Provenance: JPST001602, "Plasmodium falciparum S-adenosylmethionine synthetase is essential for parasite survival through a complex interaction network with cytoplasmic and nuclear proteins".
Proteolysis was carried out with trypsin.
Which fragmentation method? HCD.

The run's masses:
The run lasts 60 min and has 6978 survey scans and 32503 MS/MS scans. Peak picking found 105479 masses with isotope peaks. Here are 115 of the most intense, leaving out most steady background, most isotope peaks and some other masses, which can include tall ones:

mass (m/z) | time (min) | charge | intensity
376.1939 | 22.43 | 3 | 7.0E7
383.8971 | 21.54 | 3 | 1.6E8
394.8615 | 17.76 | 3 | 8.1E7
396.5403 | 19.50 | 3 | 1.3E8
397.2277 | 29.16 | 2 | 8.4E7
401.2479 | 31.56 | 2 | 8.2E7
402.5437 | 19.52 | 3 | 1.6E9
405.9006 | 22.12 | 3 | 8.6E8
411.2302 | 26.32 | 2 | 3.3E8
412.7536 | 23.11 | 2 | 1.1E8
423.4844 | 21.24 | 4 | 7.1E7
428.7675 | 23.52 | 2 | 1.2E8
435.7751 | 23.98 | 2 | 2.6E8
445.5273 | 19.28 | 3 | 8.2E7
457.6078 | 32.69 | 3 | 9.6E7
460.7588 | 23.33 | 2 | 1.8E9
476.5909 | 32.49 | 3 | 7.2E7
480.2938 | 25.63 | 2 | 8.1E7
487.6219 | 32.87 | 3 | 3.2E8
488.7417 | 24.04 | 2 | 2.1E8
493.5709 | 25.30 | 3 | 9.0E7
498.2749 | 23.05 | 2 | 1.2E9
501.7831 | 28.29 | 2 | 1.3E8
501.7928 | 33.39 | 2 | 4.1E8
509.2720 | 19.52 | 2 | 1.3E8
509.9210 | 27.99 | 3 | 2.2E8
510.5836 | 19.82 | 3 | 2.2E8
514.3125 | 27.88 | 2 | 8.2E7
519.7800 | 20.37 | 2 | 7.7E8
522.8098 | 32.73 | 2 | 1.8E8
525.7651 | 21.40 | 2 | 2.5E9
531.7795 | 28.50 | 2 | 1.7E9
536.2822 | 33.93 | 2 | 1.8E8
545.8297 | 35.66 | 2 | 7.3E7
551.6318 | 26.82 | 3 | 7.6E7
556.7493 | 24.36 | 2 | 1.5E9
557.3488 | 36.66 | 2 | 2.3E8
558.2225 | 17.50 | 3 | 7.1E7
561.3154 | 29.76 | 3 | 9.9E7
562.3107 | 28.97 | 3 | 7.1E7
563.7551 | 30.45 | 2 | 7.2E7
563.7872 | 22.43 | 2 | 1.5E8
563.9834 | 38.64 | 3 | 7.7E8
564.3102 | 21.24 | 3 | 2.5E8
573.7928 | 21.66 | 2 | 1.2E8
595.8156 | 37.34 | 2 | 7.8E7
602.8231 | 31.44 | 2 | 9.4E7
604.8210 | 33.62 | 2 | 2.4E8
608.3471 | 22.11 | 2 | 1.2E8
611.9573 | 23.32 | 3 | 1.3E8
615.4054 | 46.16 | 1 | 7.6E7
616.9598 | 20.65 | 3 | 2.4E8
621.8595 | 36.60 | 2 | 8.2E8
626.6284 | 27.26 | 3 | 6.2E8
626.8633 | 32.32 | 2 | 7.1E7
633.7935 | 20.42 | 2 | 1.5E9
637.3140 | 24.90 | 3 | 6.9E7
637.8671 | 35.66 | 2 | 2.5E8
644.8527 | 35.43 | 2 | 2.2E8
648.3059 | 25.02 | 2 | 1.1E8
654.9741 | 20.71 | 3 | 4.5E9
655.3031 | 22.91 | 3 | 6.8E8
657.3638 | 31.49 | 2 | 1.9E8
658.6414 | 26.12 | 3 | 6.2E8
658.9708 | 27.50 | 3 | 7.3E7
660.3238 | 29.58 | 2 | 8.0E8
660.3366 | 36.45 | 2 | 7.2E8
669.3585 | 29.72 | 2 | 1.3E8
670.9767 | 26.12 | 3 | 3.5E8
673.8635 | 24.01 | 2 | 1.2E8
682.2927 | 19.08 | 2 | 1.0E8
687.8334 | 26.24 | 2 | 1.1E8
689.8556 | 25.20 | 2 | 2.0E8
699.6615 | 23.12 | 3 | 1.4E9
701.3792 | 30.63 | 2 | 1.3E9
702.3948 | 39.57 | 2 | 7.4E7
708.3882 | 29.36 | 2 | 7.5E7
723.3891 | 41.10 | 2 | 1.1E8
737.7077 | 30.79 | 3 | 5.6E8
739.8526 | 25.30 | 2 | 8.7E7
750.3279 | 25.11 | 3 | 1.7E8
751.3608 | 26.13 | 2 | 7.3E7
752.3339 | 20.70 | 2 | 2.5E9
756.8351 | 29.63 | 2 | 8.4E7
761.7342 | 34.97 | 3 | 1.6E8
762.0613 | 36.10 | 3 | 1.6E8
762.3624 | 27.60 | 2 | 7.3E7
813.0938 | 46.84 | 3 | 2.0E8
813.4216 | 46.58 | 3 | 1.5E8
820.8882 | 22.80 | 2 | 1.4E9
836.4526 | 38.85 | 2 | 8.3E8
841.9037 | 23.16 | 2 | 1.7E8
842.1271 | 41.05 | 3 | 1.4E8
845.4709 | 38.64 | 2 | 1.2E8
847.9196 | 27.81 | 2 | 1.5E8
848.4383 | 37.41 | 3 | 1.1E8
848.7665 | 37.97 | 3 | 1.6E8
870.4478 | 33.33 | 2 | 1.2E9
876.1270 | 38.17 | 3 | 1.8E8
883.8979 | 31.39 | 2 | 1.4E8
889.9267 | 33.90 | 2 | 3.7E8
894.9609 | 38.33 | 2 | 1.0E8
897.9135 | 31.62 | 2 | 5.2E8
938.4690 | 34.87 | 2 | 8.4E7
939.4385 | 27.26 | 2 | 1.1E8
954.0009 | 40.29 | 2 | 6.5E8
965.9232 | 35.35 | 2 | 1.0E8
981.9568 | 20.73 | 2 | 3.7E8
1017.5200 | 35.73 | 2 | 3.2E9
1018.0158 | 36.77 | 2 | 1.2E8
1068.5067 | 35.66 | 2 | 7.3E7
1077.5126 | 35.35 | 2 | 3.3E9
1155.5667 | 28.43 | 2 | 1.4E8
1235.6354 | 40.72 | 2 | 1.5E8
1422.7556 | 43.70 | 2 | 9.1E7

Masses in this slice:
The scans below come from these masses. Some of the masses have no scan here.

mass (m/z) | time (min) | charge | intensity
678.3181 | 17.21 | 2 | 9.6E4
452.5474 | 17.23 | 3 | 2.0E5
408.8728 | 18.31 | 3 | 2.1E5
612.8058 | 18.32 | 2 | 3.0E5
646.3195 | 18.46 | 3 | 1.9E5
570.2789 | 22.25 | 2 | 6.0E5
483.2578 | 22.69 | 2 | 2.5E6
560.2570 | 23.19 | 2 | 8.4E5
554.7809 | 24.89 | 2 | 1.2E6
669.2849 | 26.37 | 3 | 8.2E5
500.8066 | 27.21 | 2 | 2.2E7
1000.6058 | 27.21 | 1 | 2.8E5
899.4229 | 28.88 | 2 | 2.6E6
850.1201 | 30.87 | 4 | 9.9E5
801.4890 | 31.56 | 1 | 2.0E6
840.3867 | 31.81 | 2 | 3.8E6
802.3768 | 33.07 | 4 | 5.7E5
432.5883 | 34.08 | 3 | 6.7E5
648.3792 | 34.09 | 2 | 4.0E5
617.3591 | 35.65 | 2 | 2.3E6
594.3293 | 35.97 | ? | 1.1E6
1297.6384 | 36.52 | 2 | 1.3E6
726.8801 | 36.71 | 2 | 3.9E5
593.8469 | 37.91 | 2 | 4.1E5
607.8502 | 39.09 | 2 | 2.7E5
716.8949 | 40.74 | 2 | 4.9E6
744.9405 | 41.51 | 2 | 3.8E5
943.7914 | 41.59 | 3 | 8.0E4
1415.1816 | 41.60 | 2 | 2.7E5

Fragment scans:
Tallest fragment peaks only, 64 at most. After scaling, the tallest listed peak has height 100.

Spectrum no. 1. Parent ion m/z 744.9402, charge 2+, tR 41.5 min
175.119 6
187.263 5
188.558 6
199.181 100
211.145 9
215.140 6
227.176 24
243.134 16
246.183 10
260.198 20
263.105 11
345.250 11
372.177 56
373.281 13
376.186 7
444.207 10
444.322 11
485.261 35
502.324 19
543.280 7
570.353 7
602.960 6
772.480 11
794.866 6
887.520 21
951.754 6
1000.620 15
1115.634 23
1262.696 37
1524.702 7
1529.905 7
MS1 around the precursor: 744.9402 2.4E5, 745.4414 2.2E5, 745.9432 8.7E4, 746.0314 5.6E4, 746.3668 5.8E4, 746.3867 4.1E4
Labelled peaks: 246.183 -> y2, 345.250 -> y3, 444.322 -> y4, 772.480 -> y7, 887.520 -> y8, 1000.620 -> y9, 1115.634 -> y10, 1262.696 -> y11, 227.176 -> b2, 199.181 -> a2, 263.105 -> internal FD, 376.186 -> internal IFD, 444.207 -> internal LDTN
First choice: LIFDLDTNIVVVK - 99%

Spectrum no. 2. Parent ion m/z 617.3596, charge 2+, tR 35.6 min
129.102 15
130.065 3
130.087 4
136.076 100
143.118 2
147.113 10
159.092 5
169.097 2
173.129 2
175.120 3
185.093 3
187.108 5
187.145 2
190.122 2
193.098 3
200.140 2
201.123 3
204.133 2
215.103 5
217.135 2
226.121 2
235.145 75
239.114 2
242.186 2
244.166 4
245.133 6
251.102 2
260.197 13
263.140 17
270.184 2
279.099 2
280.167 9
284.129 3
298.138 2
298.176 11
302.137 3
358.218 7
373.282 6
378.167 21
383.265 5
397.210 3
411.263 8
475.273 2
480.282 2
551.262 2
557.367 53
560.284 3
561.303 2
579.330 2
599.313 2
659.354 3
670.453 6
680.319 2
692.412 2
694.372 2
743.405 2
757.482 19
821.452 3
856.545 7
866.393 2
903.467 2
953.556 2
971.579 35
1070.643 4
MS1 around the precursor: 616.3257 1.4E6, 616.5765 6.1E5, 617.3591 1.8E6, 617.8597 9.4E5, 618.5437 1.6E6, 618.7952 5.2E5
Labelled peaks: 147.113 -> y1, 260.197 -> y2, 373.282 -> y3, 557.367 -> y5, 670.453 -> y6, 757.482 -> y7, 856.545 -> y8, 971.579 -> y9, 1070.643 -> y10, 263.140 -> b2, 378.167 -> b3, 129.102 -> y1-H2O, 130.087 -> y1-NH3, 242.186 -> y2-H2O, 270.184 -> y5-H2O^2+, 235.145 -> a2, 169.097 -> internal VS-H2O, 173.129 -> internal SI-CO, 185.093 -> internal PS, 187.108 -> internal VS, 201.123 -> internal SI, 215.103 -> internal VD, 280.167 -> internal SIP-H2O, 298.176 -> internal SIP, 302.137 -> internal DVS, 411.263 -> internal IPSI, 136.076 -> Imm-Y
First choice: YVDVSIPSIIK - 99%

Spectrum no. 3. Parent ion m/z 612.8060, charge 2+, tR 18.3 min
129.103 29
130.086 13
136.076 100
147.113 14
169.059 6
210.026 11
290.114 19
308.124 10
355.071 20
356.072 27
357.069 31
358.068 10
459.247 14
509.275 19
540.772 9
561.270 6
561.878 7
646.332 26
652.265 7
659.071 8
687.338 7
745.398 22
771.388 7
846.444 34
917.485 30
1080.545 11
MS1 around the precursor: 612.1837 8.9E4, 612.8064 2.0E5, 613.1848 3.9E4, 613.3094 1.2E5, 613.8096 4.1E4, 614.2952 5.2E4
Labelled peaks: 147.113 -> y1, 509.275 -> y5, 646.332 -> y6, 745.398 -> y7, 846.444 -> y8, 917.485 -> y9, 459.247 -> y9^2+, 1080.545 -> y10, 540.772 -> y10^2+, 308.124 -> b3, 129.103 -> y1-H2O, 130.086 -> y1-NH3, 290.114 -> b3-H2O, 561.270 -> b6-H2O, 136.076 -> Imm-Y
First choice: GSYATVHTGGFK - 99%

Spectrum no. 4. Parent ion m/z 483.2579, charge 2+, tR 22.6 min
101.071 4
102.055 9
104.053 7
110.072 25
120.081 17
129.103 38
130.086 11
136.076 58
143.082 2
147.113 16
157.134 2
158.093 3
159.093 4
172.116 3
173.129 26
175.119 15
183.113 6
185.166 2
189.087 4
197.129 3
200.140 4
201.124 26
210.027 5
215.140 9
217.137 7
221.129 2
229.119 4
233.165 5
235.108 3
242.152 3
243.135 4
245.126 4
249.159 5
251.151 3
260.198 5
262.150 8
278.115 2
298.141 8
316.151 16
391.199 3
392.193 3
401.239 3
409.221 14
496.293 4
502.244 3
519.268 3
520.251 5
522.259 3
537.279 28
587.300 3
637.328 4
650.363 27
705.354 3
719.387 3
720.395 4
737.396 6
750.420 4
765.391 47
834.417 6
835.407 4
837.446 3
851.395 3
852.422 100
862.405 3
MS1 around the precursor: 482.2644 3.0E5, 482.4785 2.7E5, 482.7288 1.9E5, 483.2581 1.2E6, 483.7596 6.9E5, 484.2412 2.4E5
Labelled peaks: 175.119 -> y1, 262.150 -> y2, 409.221 -> y3, 537.279 -> y4, 650.363 -> y5, 765.391 -> y6, 852.422 -> y7, 201.124 -> b2, 316.151 -> b3, 158.093 -> y1-NH3, 245.126 -> y2-NH3, 392.193 -> y3-NH3, 519.268 -> y4-H2O, 520.251 -> y4-NH3, 834.417 -> y7-H2O, 183.113 -> b2-H2O, 298.141 -> b3-H2O, 173.129 -> a2, 229.119 -> internal DI, 235.108 -> internal FS, 242.152 -> internal IQ, 101.071 -> Imm-Q, 120.081 -> Imm-F
First choice: ISDIQFSR - 99%

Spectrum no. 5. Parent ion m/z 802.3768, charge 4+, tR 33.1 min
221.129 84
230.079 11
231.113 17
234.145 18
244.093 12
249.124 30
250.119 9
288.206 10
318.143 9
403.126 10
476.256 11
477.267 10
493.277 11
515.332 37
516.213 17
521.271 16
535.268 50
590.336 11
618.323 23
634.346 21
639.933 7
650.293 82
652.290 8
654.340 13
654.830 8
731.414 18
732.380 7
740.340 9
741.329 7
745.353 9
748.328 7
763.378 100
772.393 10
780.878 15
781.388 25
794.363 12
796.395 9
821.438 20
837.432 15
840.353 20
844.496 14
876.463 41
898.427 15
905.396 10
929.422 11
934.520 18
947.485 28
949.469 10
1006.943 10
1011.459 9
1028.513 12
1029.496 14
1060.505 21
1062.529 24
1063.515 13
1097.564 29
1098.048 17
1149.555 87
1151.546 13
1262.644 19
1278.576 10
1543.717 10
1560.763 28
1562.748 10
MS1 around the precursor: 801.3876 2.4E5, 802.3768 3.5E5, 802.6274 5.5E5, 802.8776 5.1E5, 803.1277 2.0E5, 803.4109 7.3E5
Labelled peaks: 288.206 -> y2, 535.268 -> y4, 650.293 -> y5, 763.378 -> y6, 876.463 -> y7, 1062.529 -> y9, 1149.555 -> y10, 1262.644 -> y11, 249.124 -> b2, 1011.459 -> b27^3+, 231.113 -> b2-H2O, 318.143 -> b3-H2O, 221.129 -> a2, 244.093 -> internal NE
First choice: FTSESVNEGHPDKIC[+57.0215]DQISDAILDSC[+57.0215]LR - 90%

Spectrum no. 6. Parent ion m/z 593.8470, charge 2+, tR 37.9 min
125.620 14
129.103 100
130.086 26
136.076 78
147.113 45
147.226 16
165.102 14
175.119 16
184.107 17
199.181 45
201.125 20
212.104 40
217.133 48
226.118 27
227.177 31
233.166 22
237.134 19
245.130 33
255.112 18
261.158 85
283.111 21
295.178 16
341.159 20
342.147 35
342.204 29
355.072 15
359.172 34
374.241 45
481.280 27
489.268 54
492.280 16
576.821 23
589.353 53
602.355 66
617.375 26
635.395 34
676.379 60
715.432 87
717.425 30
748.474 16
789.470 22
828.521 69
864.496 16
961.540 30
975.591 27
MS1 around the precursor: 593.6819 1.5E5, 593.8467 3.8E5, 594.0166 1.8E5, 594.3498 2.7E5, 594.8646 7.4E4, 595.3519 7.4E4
Labelled peaks: 147.113 -> y1, 261.158 -> y2, 374.241 -> y3, 489.268 -> y4, 602.355 -> y5, 715.432 -> y6, 828.521 -> y7, 975.591 -> y8, 212.104 -> b2, 359.172 -> b3, 129.103 -> y1-H2O, 130.086 -> y1-NH3, 341.159 -> b3-H2O, 342.147 -> b3-NH3, 184.107 -> a2, 199.181 -> internal LL-CO, 217.133 -> internal PF-CO, 227.177 -> internal LL, 245.130 -> internal PF, 342.204 -> internal LID
First choice: NPFLLIDINK - 99%

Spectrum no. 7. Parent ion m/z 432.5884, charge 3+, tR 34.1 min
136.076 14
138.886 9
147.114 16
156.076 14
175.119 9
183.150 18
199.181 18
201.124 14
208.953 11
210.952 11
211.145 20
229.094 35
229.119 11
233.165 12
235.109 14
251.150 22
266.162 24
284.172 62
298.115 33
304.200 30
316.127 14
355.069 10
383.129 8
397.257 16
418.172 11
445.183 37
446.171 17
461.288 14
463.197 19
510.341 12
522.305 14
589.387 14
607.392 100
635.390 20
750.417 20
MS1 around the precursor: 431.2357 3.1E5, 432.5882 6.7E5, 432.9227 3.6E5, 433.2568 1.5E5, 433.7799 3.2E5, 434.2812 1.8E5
Labelled peaks: 147.114 -> y1, 284.172 -> y2, 397.257 -> y3, 510.341 -> y4, 607.392 -> y5, 304.200 -> y5^2+, 229.094 -> b2, 316.127 -> b3, 463.197 -> b4, 266.162 -> y2-H2O, 298.115 -> b3-H2O, 445.183 -> b4-H2O, 446.171 -> b4-NH3, 183.150 -> internal IP-CO, 211.145 -> internal IP, 235.109 -> internal SF, 251.150 -> internal IH, 461.288 -> internal PLIH
First choice: NNSFIIPLIHK - 99%

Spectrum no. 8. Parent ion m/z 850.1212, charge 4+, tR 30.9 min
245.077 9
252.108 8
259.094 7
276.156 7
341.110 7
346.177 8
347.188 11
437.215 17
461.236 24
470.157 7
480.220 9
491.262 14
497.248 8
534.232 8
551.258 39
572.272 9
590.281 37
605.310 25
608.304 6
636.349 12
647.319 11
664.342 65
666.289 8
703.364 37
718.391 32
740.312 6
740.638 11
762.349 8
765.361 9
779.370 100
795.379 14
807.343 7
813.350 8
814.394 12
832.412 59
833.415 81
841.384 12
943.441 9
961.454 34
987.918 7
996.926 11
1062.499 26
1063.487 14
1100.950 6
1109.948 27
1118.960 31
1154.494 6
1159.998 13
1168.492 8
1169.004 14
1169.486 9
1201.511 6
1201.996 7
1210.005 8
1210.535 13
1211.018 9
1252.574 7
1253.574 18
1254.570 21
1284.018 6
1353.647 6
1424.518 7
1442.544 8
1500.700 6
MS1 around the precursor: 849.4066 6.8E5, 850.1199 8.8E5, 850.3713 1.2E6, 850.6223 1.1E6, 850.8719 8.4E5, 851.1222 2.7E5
Labelled peaks: 276.156 -> y2, 347.188 -> y3, 461.236 -> y4, 590.281 -> y5, 703.364 -> y6, 832.412 -> y7, 961.454 -> y8, 1062.499 -> y9, 245.077 -> b2, 1442.544 -> b12, 996.926 -> b15^2+, 1118.960 -> b17^2+, 1168.492 -> b18^2+, 572.272 -> y5-H2O, 814.394 -> y7-H2O, 943.441 -> y8-H2O, 341.110 -> b3-H2O, 470.157 -> b4-H2O, 1424.518 -> b12-H2O, 987.918 -> b15-H2O^2+, 1109.948 -> b17-H2O^2+, 1159.998 -> b18-NH3^2+, 1210.005 -> b19-H2O^2+, 795.379 -> internal PK[+226.0776]VED, 1169.004 -> b18^2+ isotope
First choice: EDNEEDDNKTDHPK[+226.0776]VEDVTEELENAEK - 30% or EDNEEDDNK[+226.0776]TDHPKVEDVTEELENAEK - 5%

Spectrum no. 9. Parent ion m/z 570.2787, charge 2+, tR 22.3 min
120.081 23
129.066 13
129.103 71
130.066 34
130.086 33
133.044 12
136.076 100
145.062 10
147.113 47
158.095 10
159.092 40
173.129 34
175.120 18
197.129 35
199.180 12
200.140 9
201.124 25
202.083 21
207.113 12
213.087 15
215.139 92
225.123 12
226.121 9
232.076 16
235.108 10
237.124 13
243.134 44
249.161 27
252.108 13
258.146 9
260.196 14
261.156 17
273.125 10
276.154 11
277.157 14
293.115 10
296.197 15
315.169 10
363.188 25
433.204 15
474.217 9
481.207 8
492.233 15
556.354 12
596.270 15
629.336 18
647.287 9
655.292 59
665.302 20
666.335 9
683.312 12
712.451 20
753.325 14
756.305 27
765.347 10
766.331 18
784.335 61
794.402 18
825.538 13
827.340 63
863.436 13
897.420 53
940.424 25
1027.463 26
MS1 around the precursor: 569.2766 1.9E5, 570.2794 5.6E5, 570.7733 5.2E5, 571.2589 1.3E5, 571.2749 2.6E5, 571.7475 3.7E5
Labelled peaks: 147.113 -> y1, 276.154 -> y2, 363.188 -> y3, 492.233 -> y4, 655.292 -> y5, 784.335 -> y6, 897.420 -> y7, 243.134 -> b2, 129.103 -> y1-H2O, 130.086 -> y1-NH3, 258.146 -> y2-H2O, 474.217 -> y4-H2O, 766.331 -> y6-H2O, 225.123 -> b2-H2O, 215.139 -> a2, 136.076 -> Imm-Y
First choice: ELLEYESEK - 99%

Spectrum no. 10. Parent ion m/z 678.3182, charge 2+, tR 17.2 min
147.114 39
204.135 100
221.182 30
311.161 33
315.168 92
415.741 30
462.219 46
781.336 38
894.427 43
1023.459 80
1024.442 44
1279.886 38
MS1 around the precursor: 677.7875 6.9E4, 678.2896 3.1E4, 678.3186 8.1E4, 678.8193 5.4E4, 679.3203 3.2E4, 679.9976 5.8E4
Labelled peaks: 147.114 -> y1, 204.135 -> y2, 462.219 -> y4, 781.336 -> b6, 894.427 -> b7, 1023.459 -> b8, 315.168 -> y3-H2O
First choice: YRDNMTIEEGK - 99%

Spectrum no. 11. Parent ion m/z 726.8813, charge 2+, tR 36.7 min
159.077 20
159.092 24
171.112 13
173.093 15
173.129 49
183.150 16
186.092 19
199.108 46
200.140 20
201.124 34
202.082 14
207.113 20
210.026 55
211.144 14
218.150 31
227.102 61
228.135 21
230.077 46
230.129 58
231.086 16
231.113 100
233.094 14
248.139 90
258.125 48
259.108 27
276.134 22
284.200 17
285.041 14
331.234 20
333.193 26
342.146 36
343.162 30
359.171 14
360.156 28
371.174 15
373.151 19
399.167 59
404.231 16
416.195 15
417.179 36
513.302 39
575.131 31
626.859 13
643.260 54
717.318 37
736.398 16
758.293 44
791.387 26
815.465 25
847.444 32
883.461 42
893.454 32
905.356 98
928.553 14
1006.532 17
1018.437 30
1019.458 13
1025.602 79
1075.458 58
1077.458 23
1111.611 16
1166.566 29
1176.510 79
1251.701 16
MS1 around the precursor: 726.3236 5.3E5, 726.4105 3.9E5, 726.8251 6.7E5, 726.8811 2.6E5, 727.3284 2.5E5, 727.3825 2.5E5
Labelled peaks: 736.398 -> y6, 883.461 -> y7, 230.077 -> b2, 343.162 -> b3, 1176.510 -> b10-NH3, 202.082 -> a2
First choice: NDLNIFFNTNIK - 90%

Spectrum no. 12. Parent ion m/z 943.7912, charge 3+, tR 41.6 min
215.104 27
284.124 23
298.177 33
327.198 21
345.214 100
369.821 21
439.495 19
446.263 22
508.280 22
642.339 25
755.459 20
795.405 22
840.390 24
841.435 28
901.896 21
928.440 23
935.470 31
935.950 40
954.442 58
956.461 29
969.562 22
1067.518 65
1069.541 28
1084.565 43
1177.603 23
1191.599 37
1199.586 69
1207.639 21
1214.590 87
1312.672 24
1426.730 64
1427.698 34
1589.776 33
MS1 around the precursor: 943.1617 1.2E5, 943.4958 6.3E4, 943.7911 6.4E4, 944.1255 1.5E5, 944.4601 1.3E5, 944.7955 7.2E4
Labelled peaks: 345.214 -> y3, 508.280 -> y4, 840.390 -> y7, 954.442 -> y8, 1067.518 -> y9, 1214.590 -> y10, 215.104 -> b2, 642.339 -> b6, 327.198 -> y3-H2O, 284.124 -> b3-H2O, 795.405 -> b8-H2O
First choice: VDSVQINGMDIDTNIFLNMNSYPTK - 90%

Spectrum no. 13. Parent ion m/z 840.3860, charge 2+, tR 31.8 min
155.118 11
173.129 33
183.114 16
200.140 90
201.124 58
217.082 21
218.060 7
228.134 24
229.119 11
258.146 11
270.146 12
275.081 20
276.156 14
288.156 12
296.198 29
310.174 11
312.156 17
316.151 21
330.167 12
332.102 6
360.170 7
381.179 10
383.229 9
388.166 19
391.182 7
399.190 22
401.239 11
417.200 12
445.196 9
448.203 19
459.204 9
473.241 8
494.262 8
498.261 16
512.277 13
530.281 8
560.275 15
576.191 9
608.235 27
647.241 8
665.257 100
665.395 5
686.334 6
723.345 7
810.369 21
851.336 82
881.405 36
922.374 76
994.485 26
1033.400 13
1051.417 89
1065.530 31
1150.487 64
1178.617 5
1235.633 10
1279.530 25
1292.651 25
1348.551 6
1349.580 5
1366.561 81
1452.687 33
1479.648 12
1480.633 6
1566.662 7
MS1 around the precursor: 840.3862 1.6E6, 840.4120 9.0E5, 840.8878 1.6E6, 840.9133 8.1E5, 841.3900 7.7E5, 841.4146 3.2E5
Labelled peaks: 276.156 -> y2, 391.182 -> y3, 448.203 -> y4, 608.235 -> y5, 665.257 -> y6, 851.336 -> y7, 922.374 -> y8, 1051.417 -> y9, 1150.487 -> y10, 1279.530 -> y11, 1366.561 -> y12, 1479.648 -> y13, 1566.662 -> y14, 201.124 -> b2, 401.239 -> b4, 530.281 -> b5, 258.146 -> y2-H2O, 647.241 -> y6-H2O, 1033.400 -> y9-H2O, 1348.551 -> y12-H2O, 183.114 -> b2-H2O, 296.198 -> b3-H2O, 383.229 -> b4-H2O, 512.277 -> b5-H2O, 173.129 -> a2, 217.082 -> internal SE, 218.060 -> internal GC[+57.0215], 229.119 -> internal EV, 270.146 -> internal SIS-H2O, 275.081 -> internal GC[+57.0215]G, 288.156 -> internal SIS, 312.156 -> internal ISE-H2O, 316.151 -> internal SEV, 330.167 -> internal ISE, 417.200 -> internal SISE, 445.196 -> internal SEVE
First choice: LSISEVEAWGC[+57.0215]GDEK - 99%

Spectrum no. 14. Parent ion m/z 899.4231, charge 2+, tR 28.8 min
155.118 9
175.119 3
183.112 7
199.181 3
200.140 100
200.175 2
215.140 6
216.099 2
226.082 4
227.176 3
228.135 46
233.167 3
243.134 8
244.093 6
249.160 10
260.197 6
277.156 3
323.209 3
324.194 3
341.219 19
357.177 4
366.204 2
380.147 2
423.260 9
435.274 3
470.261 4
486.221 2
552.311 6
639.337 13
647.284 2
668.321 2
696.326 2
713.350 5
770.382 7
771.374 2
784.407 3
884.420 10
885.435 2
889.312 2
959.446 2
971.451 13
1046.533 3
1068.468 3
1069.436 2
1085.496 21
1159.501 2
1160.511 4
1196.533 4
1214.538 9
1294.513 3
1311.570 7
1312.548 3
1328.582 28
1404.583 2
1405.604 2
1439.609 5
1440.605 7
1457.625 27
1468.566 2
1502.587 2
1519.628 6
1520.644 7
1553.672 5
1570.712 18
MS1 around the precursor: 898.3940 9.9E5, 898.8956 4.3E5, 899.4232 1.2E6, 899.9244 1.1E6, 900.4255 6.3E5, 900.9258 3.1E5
Labelled peaks: 260.197 -> y2, 423.260 -> y3, 552.311 -> y4, 639.337 -> y5, 770.382 -> y6, 884.420 -> y7, 971.451 -> y8, 1085.496 -> y9, 1214.538 -> y10, 1328.582 -> y11, 1457.625 -> y12, 1570.712 -> y13, 228.135 -> b2, 341.219 -> b3, 470.261 -> b4, 713.350 -> b6, 1159.501 -> b10, 1068.468 -> y9-NH3, 1196.533 -> y10-H2O, 1439.609 -> y12-H2O, 1440.605 -> y12-NH3, 1553.672 -> y13-NH3, 323.209 -> b3-H2O, 324.194 -> b3-NH3, 696.326 -> b6-NH3, 1520.644 -> b13-H2O, 200.140 -> a2, 199.181 -> internal IL-CO, 215.140 -> internal LE-CO, 216.099 -> internal EN-CO, 226.082 -> internal EN-H2O, 227.176 -> internal IL, 243.134 -> internal LE, 244.093 -> internal EN, 249.160 -> internal YI-CO, 277.156 -> internal YI, 357.177 -> internal LEN, 380.147 -> internal SEY, 486.221 -> internal LENE
First choice: NILENENSNMSEYIK - 99%

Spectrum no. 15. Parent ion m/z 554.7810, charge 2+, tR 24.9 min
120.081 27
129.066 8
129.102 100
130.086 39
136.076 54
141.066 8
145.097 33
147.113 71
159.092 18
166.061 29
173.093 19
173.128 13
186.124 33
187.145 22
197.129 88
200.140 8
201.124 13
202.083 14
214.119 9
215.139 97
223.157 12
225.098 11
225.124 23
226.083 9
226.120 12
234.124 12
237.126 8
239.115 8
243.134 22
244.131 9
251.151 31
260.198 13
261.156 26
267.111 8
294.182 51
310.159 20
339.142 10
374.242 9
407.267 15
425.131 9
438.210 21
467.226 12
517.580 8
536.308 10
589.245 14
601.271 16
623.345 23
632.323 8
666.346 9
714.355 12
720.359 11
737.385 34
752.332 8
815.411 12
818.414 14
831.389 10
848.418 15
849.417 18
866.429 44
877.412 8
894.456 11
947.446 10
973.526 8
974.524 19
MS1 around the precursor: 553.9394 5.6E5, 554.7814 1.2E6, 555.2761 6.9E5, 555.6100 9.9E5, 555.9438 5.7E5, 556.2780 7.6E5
Labelled peaks: 147.113 -> y1, 294.182 -> y2, 407.267 -> y3, 536.308 -> y4, 623.345 -> y5, 737.385 -> y6, 866.429 -> y7, 243.134 -> b2, 129.102 -> y1-H2O, 130.086 -> y1-NH3, 720.359 -> y6-NH3, 848.418 -> y7-H2O, 225.124 -> b2-H2O, 215.139 -> a2, 120.081 -> Imm-F
First choice: ELENSEIFK - 99%

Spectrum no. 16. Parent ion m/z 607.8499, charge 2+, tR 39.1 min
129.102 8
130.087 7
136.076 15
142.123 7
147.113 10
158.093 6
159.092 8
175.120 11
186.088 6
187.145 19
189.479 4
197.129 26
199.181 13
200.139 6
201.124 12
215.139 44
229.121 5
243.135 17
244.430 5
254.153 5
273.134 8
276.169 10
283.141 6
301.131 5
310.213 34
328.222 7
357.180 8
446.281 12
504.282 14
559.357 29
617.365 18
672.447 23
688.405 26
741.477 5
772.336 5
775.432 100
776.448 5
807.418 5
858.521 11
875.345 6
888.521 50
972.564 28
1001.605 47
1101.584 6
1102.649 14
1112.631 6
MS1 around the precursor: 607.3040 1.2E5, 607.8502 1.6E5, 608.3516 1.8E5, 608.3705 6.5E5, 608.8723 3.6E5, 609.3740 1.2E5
Labelled peaks: 175.120 -> y1, 559.357 -> y5, 672.447 -> y6, 858.521 -> y7, 972.564 -> y8, 243.135 -> b2, 357.180 -> b3, 158.093 -> y1-NH3, 215.139 -> a2, 159.092 -> Imm-W
First choice: LENWIISALR - 99%

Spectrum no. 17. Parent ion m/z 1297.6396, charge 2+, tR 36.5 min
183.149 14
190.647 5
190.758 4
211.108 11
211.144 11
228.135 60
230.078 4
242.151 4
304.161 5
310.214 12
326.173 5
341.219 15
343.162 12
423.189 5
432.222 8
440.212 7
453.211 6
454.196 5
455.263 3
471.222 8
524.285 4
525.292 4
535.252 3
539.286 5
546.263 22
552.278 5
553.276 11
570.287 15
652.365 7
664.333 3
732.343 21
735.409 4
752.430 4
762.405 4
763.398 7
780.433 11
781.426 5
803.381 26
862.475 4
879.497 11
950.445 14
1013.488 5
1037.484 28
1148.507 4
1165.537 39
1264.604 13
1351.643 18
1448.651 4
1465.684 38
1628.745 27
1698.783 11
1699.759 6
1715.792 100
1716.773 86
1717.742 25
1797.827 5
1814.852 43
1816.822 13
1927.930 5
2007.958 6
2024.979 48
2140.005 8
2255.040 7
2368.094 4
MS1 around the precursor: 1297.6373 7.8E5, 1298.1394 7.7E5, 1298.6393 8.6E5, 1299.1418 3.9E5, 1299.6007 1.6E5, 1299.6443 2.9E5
Labelled peaks: 304.161 -> y2, 432.222 -> y3, 546.263 -> y4, 732.343 -> y5, 803.381 -> y6, 950.445 -> y7, 1037.484 -> y8, 1165.537 -> y9, 1264.604 -> y10, 1351.643 -> y11, 1465.684 -> y12, 1628.745 -> y13, 1715.792 -> y14, 1814.852 -> y15, 1927.930 -> y16, 2024.979 -> y17, 2140.005 -> y18, 228.135 -> b2, 341.219 -> b3, 455.263 -> b4, 570.287 -> b5, 780.433 -> b7, 879.497 -> b8, 1148.507 -> y9-NH3, 1448.651 -> y12-NH3, 1797.827 -> y15-NH3, 2007.958 -> y17-NH3, 211.108 -> b2-NH3, 552.278 -> b5-H2O, 762.405 -> b7-H2O, 763.398 -> b7-NH3, 862.475 -> b8-NH3, 752.430 -> a7, 183.149 -> internal PI-CO, 211.144 -> internal PI, 230.078 -> internal ND, 242.151 -> internal QL, 310.214 -> internal PIV, 326.173 -> internal DPI, 343.162 -> internal LND, 440.212 -> internal LNDP, 471.222 -> internal QLND
First choice: VQLNDPIVSYNSVQSFAWNQER - 99%

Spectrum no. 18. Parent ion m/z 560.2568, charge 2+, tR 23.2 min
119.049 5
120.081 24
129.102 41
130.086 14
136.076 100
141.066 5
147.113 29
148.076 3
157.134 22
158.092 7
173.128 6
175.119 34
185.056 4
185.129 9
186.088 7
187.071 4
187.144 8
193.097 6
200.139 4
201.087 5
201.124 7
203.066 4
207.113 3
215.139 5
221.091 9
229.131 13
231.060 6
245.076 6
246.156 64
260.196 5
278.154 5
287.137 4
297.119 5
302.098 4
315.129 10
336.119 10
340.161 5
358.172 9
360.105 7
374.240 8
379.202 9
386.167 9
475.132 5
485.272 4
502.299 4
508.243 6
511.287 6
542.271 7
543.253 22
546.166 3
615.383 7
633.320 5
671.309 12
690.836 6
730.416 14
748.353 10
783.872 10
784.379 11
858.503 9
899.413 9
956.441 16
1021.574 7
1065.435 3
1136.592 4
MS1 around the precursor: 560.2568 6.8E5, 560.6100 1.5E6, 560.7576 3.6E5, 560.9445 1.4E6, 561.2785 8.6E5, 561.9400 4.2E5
Labelled peaks: 147.113 -> y1, 278.154 -> y2, 379.202 -> y3, 508.243 -> y4, 671.309 -> y5, 899.413 -> y7, 956.441 -> y8, 221.091 -> b2, 336.119 -> b3, 129.102 -> y1-H2O, 130.086 -> y1-NH3, 193.097 -> a2, 136.076 -> Imm-Y
First choice: YGDIYETMK - 99%
Probably co-isolated: LADDEDYKDIQNLK, 3+, precursor 560.61. Ions: 185.129 -> b2, 260.196 -> y2, 374.240 -> y3, 502.299 -> y4, 615.383 -> y5, 858.503 -> y7, 1021.574 -> y8, 1065.435 -> b9, 1136.592 -> y9

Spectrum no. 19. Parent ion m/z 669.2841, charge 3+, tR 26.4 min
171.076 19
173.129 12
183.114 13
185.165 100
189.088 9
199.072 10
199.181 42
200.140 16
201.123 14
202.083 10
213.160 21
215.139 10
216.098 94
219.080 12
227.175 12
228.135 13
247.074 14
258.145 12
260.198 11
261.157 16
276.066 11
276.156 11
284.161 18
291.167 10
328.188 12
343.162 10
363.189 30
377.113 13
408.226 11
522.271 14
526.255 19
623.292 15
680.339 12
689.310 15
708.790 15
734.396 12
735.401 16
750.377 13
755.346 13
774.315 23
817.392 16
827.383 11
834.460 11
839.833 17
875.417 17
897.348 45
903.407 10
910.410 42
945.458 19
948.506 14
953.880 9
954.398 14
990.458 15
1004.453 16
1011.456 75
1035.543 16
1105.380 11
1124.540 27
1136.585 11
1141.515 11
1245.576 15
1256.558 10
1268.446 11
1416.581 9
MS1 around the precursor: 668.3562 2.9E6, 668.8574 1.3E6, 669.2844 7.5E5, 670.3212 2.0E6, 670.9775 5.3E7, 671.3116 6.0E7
Labelled peaks: 276.156 -> y2, 363.189 -> y3, 526.255 -> y4, 689.310 -> y5, 875.417 -> y7, 1004.453 -> y8, 1141.515 -> y9, 1256.558 -> y10, 1416.581 -> y11, 708.790 -> y11^2+, 774.315 -> y12^2+, 839.833 -> y13^2+, 897.348 -> y14^2+, 953.880 -> y15^2+, 213.160 -> b2, 328.188 -> b3, 258.145 -> y2-H2O, 185.165 -> a2
First choice: VLDMMC[+57.0215]DHESVYYSEK - 99%

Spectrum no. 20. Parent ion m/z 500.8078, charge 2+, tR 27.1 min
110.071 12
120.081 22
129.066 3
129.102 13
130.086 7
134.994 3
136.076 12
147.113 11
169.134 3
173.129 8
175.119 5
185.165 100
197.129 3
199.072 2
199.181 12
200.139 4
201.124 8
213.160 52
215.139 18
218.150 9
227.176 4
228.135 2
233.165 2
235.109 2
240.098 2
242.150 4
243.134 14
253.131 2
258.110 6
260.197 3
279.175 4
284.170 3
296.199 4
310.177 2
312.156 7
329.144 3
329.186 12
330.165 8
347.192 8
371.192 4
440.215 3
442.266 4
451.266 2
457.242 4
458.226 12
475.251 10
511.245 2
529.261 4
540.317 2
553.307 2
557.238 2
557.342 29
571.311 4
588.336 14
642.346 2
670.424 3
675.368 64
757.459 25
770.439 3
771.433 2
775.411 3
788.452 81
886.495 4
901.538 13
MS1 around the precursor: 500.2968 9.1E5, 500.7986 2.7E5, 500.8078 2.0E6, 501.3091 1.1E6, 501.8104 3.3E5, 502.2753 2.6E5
Labelled peaks: 147.113 -> y1, 218.150 -> y2, 347.192 -> y3, 475.251 -> y4, 588.336 -> y5, 675.368 -> y6, 788.452 -> y7, 901.538 -> y8, 213.160 -> b2, 129.102 -> y1-H2O, 130.086 -> y1-NH3, 200.139 -> y2-H2O, 201.124 -> y2-NH3, 329.186 -> y3-H2O, 330.165 -> y3-NH3, 457.242 -> y4-H2O, 458.226 -> y4-NH3, 571.311 -> y5-NH3, 770.439 -> y7-H2O, 442.266 -> y8-H2O^2+, 185.165 -> a2, 199.181 -> internal LI-CO, 227.176 -> internal LI, 240.098 -> internal QE-H2O, 242.150 -> internal LQ, 258.110 -> internal QE, 329.144 -> internal QEA, 371.192 -> internal LQE
First choice: VLISLQEAK - 99%

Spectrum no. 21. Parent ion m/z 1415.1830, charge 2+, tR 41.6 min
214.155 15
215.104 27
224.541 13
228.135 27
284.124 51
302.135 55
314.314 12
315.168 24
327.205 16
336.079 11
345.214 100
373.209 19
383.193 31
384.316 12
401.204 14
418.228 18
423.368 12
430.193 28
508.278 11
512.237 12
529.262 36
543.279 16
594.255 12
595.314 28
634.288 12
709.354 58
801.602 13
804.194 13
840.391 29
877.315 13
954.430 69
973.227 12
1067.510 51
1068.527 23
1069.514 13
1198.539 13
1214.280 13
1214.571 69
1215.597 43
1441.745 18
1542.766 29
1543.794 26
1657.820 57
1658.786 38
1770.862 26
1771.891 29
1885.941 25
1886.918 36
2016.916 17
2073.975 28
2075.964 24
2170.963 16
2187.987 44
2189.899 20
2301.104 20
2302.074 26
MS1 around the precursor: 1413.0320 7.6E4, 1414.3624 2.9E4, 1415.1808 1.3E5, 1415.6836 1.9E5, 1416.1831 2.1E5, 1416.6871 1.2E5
Same neutral mass as scan 12, at another charge and at about the same time. The peaks in common include scan 12's b2, y3, y4, y7, y8, y9 and y10.
Labelled peaks: 345.214 -> y3, 508.278 -> y4, 595.314 -> y5, 709.354 -> y6, 840.391 -> y7, 954.430 -> y8, 1067.510 -> y9, 1214.571 -> y10, 1542.766 -> y13, 1657.820 -> y14, 1770.862 -> y15, 2016.916 -> y17, 2073.975 -> y18, 2187.987 -> y19, 2301.104 -> y20, 215.104 -> b2, 302.135 -> b3, 401.204 -> b4, 529.262 -> b5, 327.205 -> y3-H2O, 2170.963 -> y19-NH3, 284.124 -> b3-H2O, 383.193 -> b4-H2O, 512.237 -> b5-NH3, 373.209 -> a4, 228.135 -> internal VQ, 315.168 -> internal SVQ, 430.193 -> internal DSVQ
First choice: VDSVQINGMDIDTNIFLNMNSYPTK - 99%

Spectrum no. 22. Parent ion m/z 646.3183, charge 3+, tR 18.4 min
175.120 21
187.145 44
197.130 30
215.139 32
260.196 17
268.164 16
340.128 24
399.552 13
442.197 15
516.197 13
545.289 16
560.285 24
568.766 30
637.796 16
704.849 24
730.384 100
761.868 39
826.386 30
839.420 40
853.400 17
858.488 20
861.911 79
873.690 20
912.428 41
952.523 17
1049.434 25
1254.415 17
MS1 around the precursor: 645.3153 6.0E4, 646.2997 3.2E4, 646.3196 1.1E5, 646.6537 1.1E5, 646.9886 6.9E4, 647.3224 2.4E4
Labelled peaks: 175.120 -> y1, 730.384 -> y7, 858.488 -> y8, 704.849 -> y13^2+, 761.868 -> y14^2+, 826.386 -> y15^2+, 861.911 -> y16^2+, 912.428 -> y17^2+, 215.139 -> b2, 853.400 -> y16-NH3^2+, 197.130 -> b2-H2O, 268.164 -> b3-H2O, 187.145 -> a2
First choice: ITAENSNDSFKPTSGNVR - 90%

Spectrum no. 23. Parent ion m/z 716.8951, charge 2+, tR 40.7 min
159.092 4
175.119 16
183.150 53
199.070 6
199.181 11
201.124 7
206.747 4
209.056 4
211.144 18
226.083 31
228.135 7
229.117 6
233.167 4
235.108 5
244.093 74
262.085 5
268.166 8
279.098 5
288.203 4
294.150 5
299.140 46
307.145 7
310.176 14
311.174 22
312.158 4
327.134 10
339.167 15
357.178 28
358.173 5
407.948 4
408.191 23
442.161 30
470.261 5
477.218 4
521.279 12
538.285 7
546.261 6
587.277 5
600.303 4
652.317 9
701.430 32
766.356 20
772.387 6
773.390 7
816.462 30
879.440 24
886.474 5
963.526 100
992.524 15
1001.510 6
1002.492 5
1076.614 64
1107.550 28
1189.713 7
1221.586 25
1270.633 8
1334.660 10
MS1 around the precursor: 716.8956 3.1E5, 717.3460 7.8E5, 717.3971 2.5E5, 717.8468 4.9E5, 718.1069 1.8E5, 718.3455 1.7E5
Labelled peaks: 175.119 -> y1, 288.203 -> y2, 701.430 -> y6, 816.462 -> y7, 963.526 -> y8, 1076.614 -> y9, 244.093 -> b2, 357.178 -> b3, 470.261 -> b4, 226.083 -> b2-H2O, 339.167 -> b3-H2O, 600.303 -> b5-NH3, 201.124 -> internal SI, 228.135 -> internal NI
First choice: ENIIFDSINVLR - 99%
Probably co-isolated: YYDILNMLTC[+57.0215]K, 2+, precursor 717.35. Ions: 307.145 -> y2, 327.134 -> b2, 408.191 -> y3, 442.161 -> b3, 521.279 -> y4, 652.317 -> y5, 766.356 -> y6, 879.440 -> y7, 992.524 -> y8, 1107.550 -> y9

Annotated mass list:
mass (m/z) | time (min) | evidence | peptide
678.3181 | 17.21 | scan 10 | YRDNMTIEEGK
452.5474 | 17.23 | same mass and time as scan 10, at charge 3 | YRDNMTIEEGK
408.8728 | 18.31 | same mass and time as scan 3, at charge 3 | GSYATVHTGGFK
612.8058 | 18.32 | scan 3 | GSYATVHTGGFK
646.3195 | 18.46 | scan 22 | ITAENSNDSFKPTSGNVR
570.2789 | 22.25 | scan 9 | ELLEYESEK
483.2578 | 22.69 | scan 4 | ISDIQFSR
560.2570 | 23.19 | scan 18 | YGDIYETMK
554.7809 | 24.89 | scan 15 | ELENSEIFK
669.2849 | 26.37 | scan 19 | VLDMMC[+57.0215]DHESVYYSEK
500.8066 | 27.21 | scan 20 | VLISLQEAK
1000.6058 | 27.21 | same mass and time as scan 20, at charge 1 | VLISLQEAK
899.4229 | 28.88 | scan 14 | NILENENSNMSEYIK
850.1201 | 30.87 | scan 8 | EDNEEDDNKTDHPK[+226.0776]VEDVTEELENAEK (only a guess)
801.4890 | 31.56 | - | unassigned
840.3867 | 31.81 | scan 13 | LSISEVEAWGC[+57.0215]GDEK
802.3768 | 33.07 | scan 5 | FTSESVNEGHPDKIC[+57.0215]DQISDAILDSC[+57.0215]LR
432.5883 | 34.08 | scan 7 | NNSFIIPLIHK
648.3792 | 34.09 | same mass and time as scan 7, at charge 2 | NNSFIIPLIHK
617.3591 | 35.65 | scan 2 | YVDVSIPSIIK
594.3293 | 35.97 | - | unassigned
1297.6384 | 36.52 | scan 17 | VQLNDPIVSYNSVQSFAWNQER
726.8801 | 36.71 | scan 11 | NDLNIFFNTNIK
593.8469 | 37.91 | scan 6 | NPFLLIDINK
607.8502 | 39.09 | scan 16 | LENWIISALR
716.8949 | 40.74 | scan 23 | ENIIFDSINVLR
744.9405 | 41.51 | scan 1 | LIFDLDTNIVVVK
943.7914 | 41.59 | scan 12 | VDSVQINGMDIDTNIFLNMNSYPTK
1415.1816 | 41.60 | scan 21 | VDSVQINGMDIDTNIFLNMNSYPTK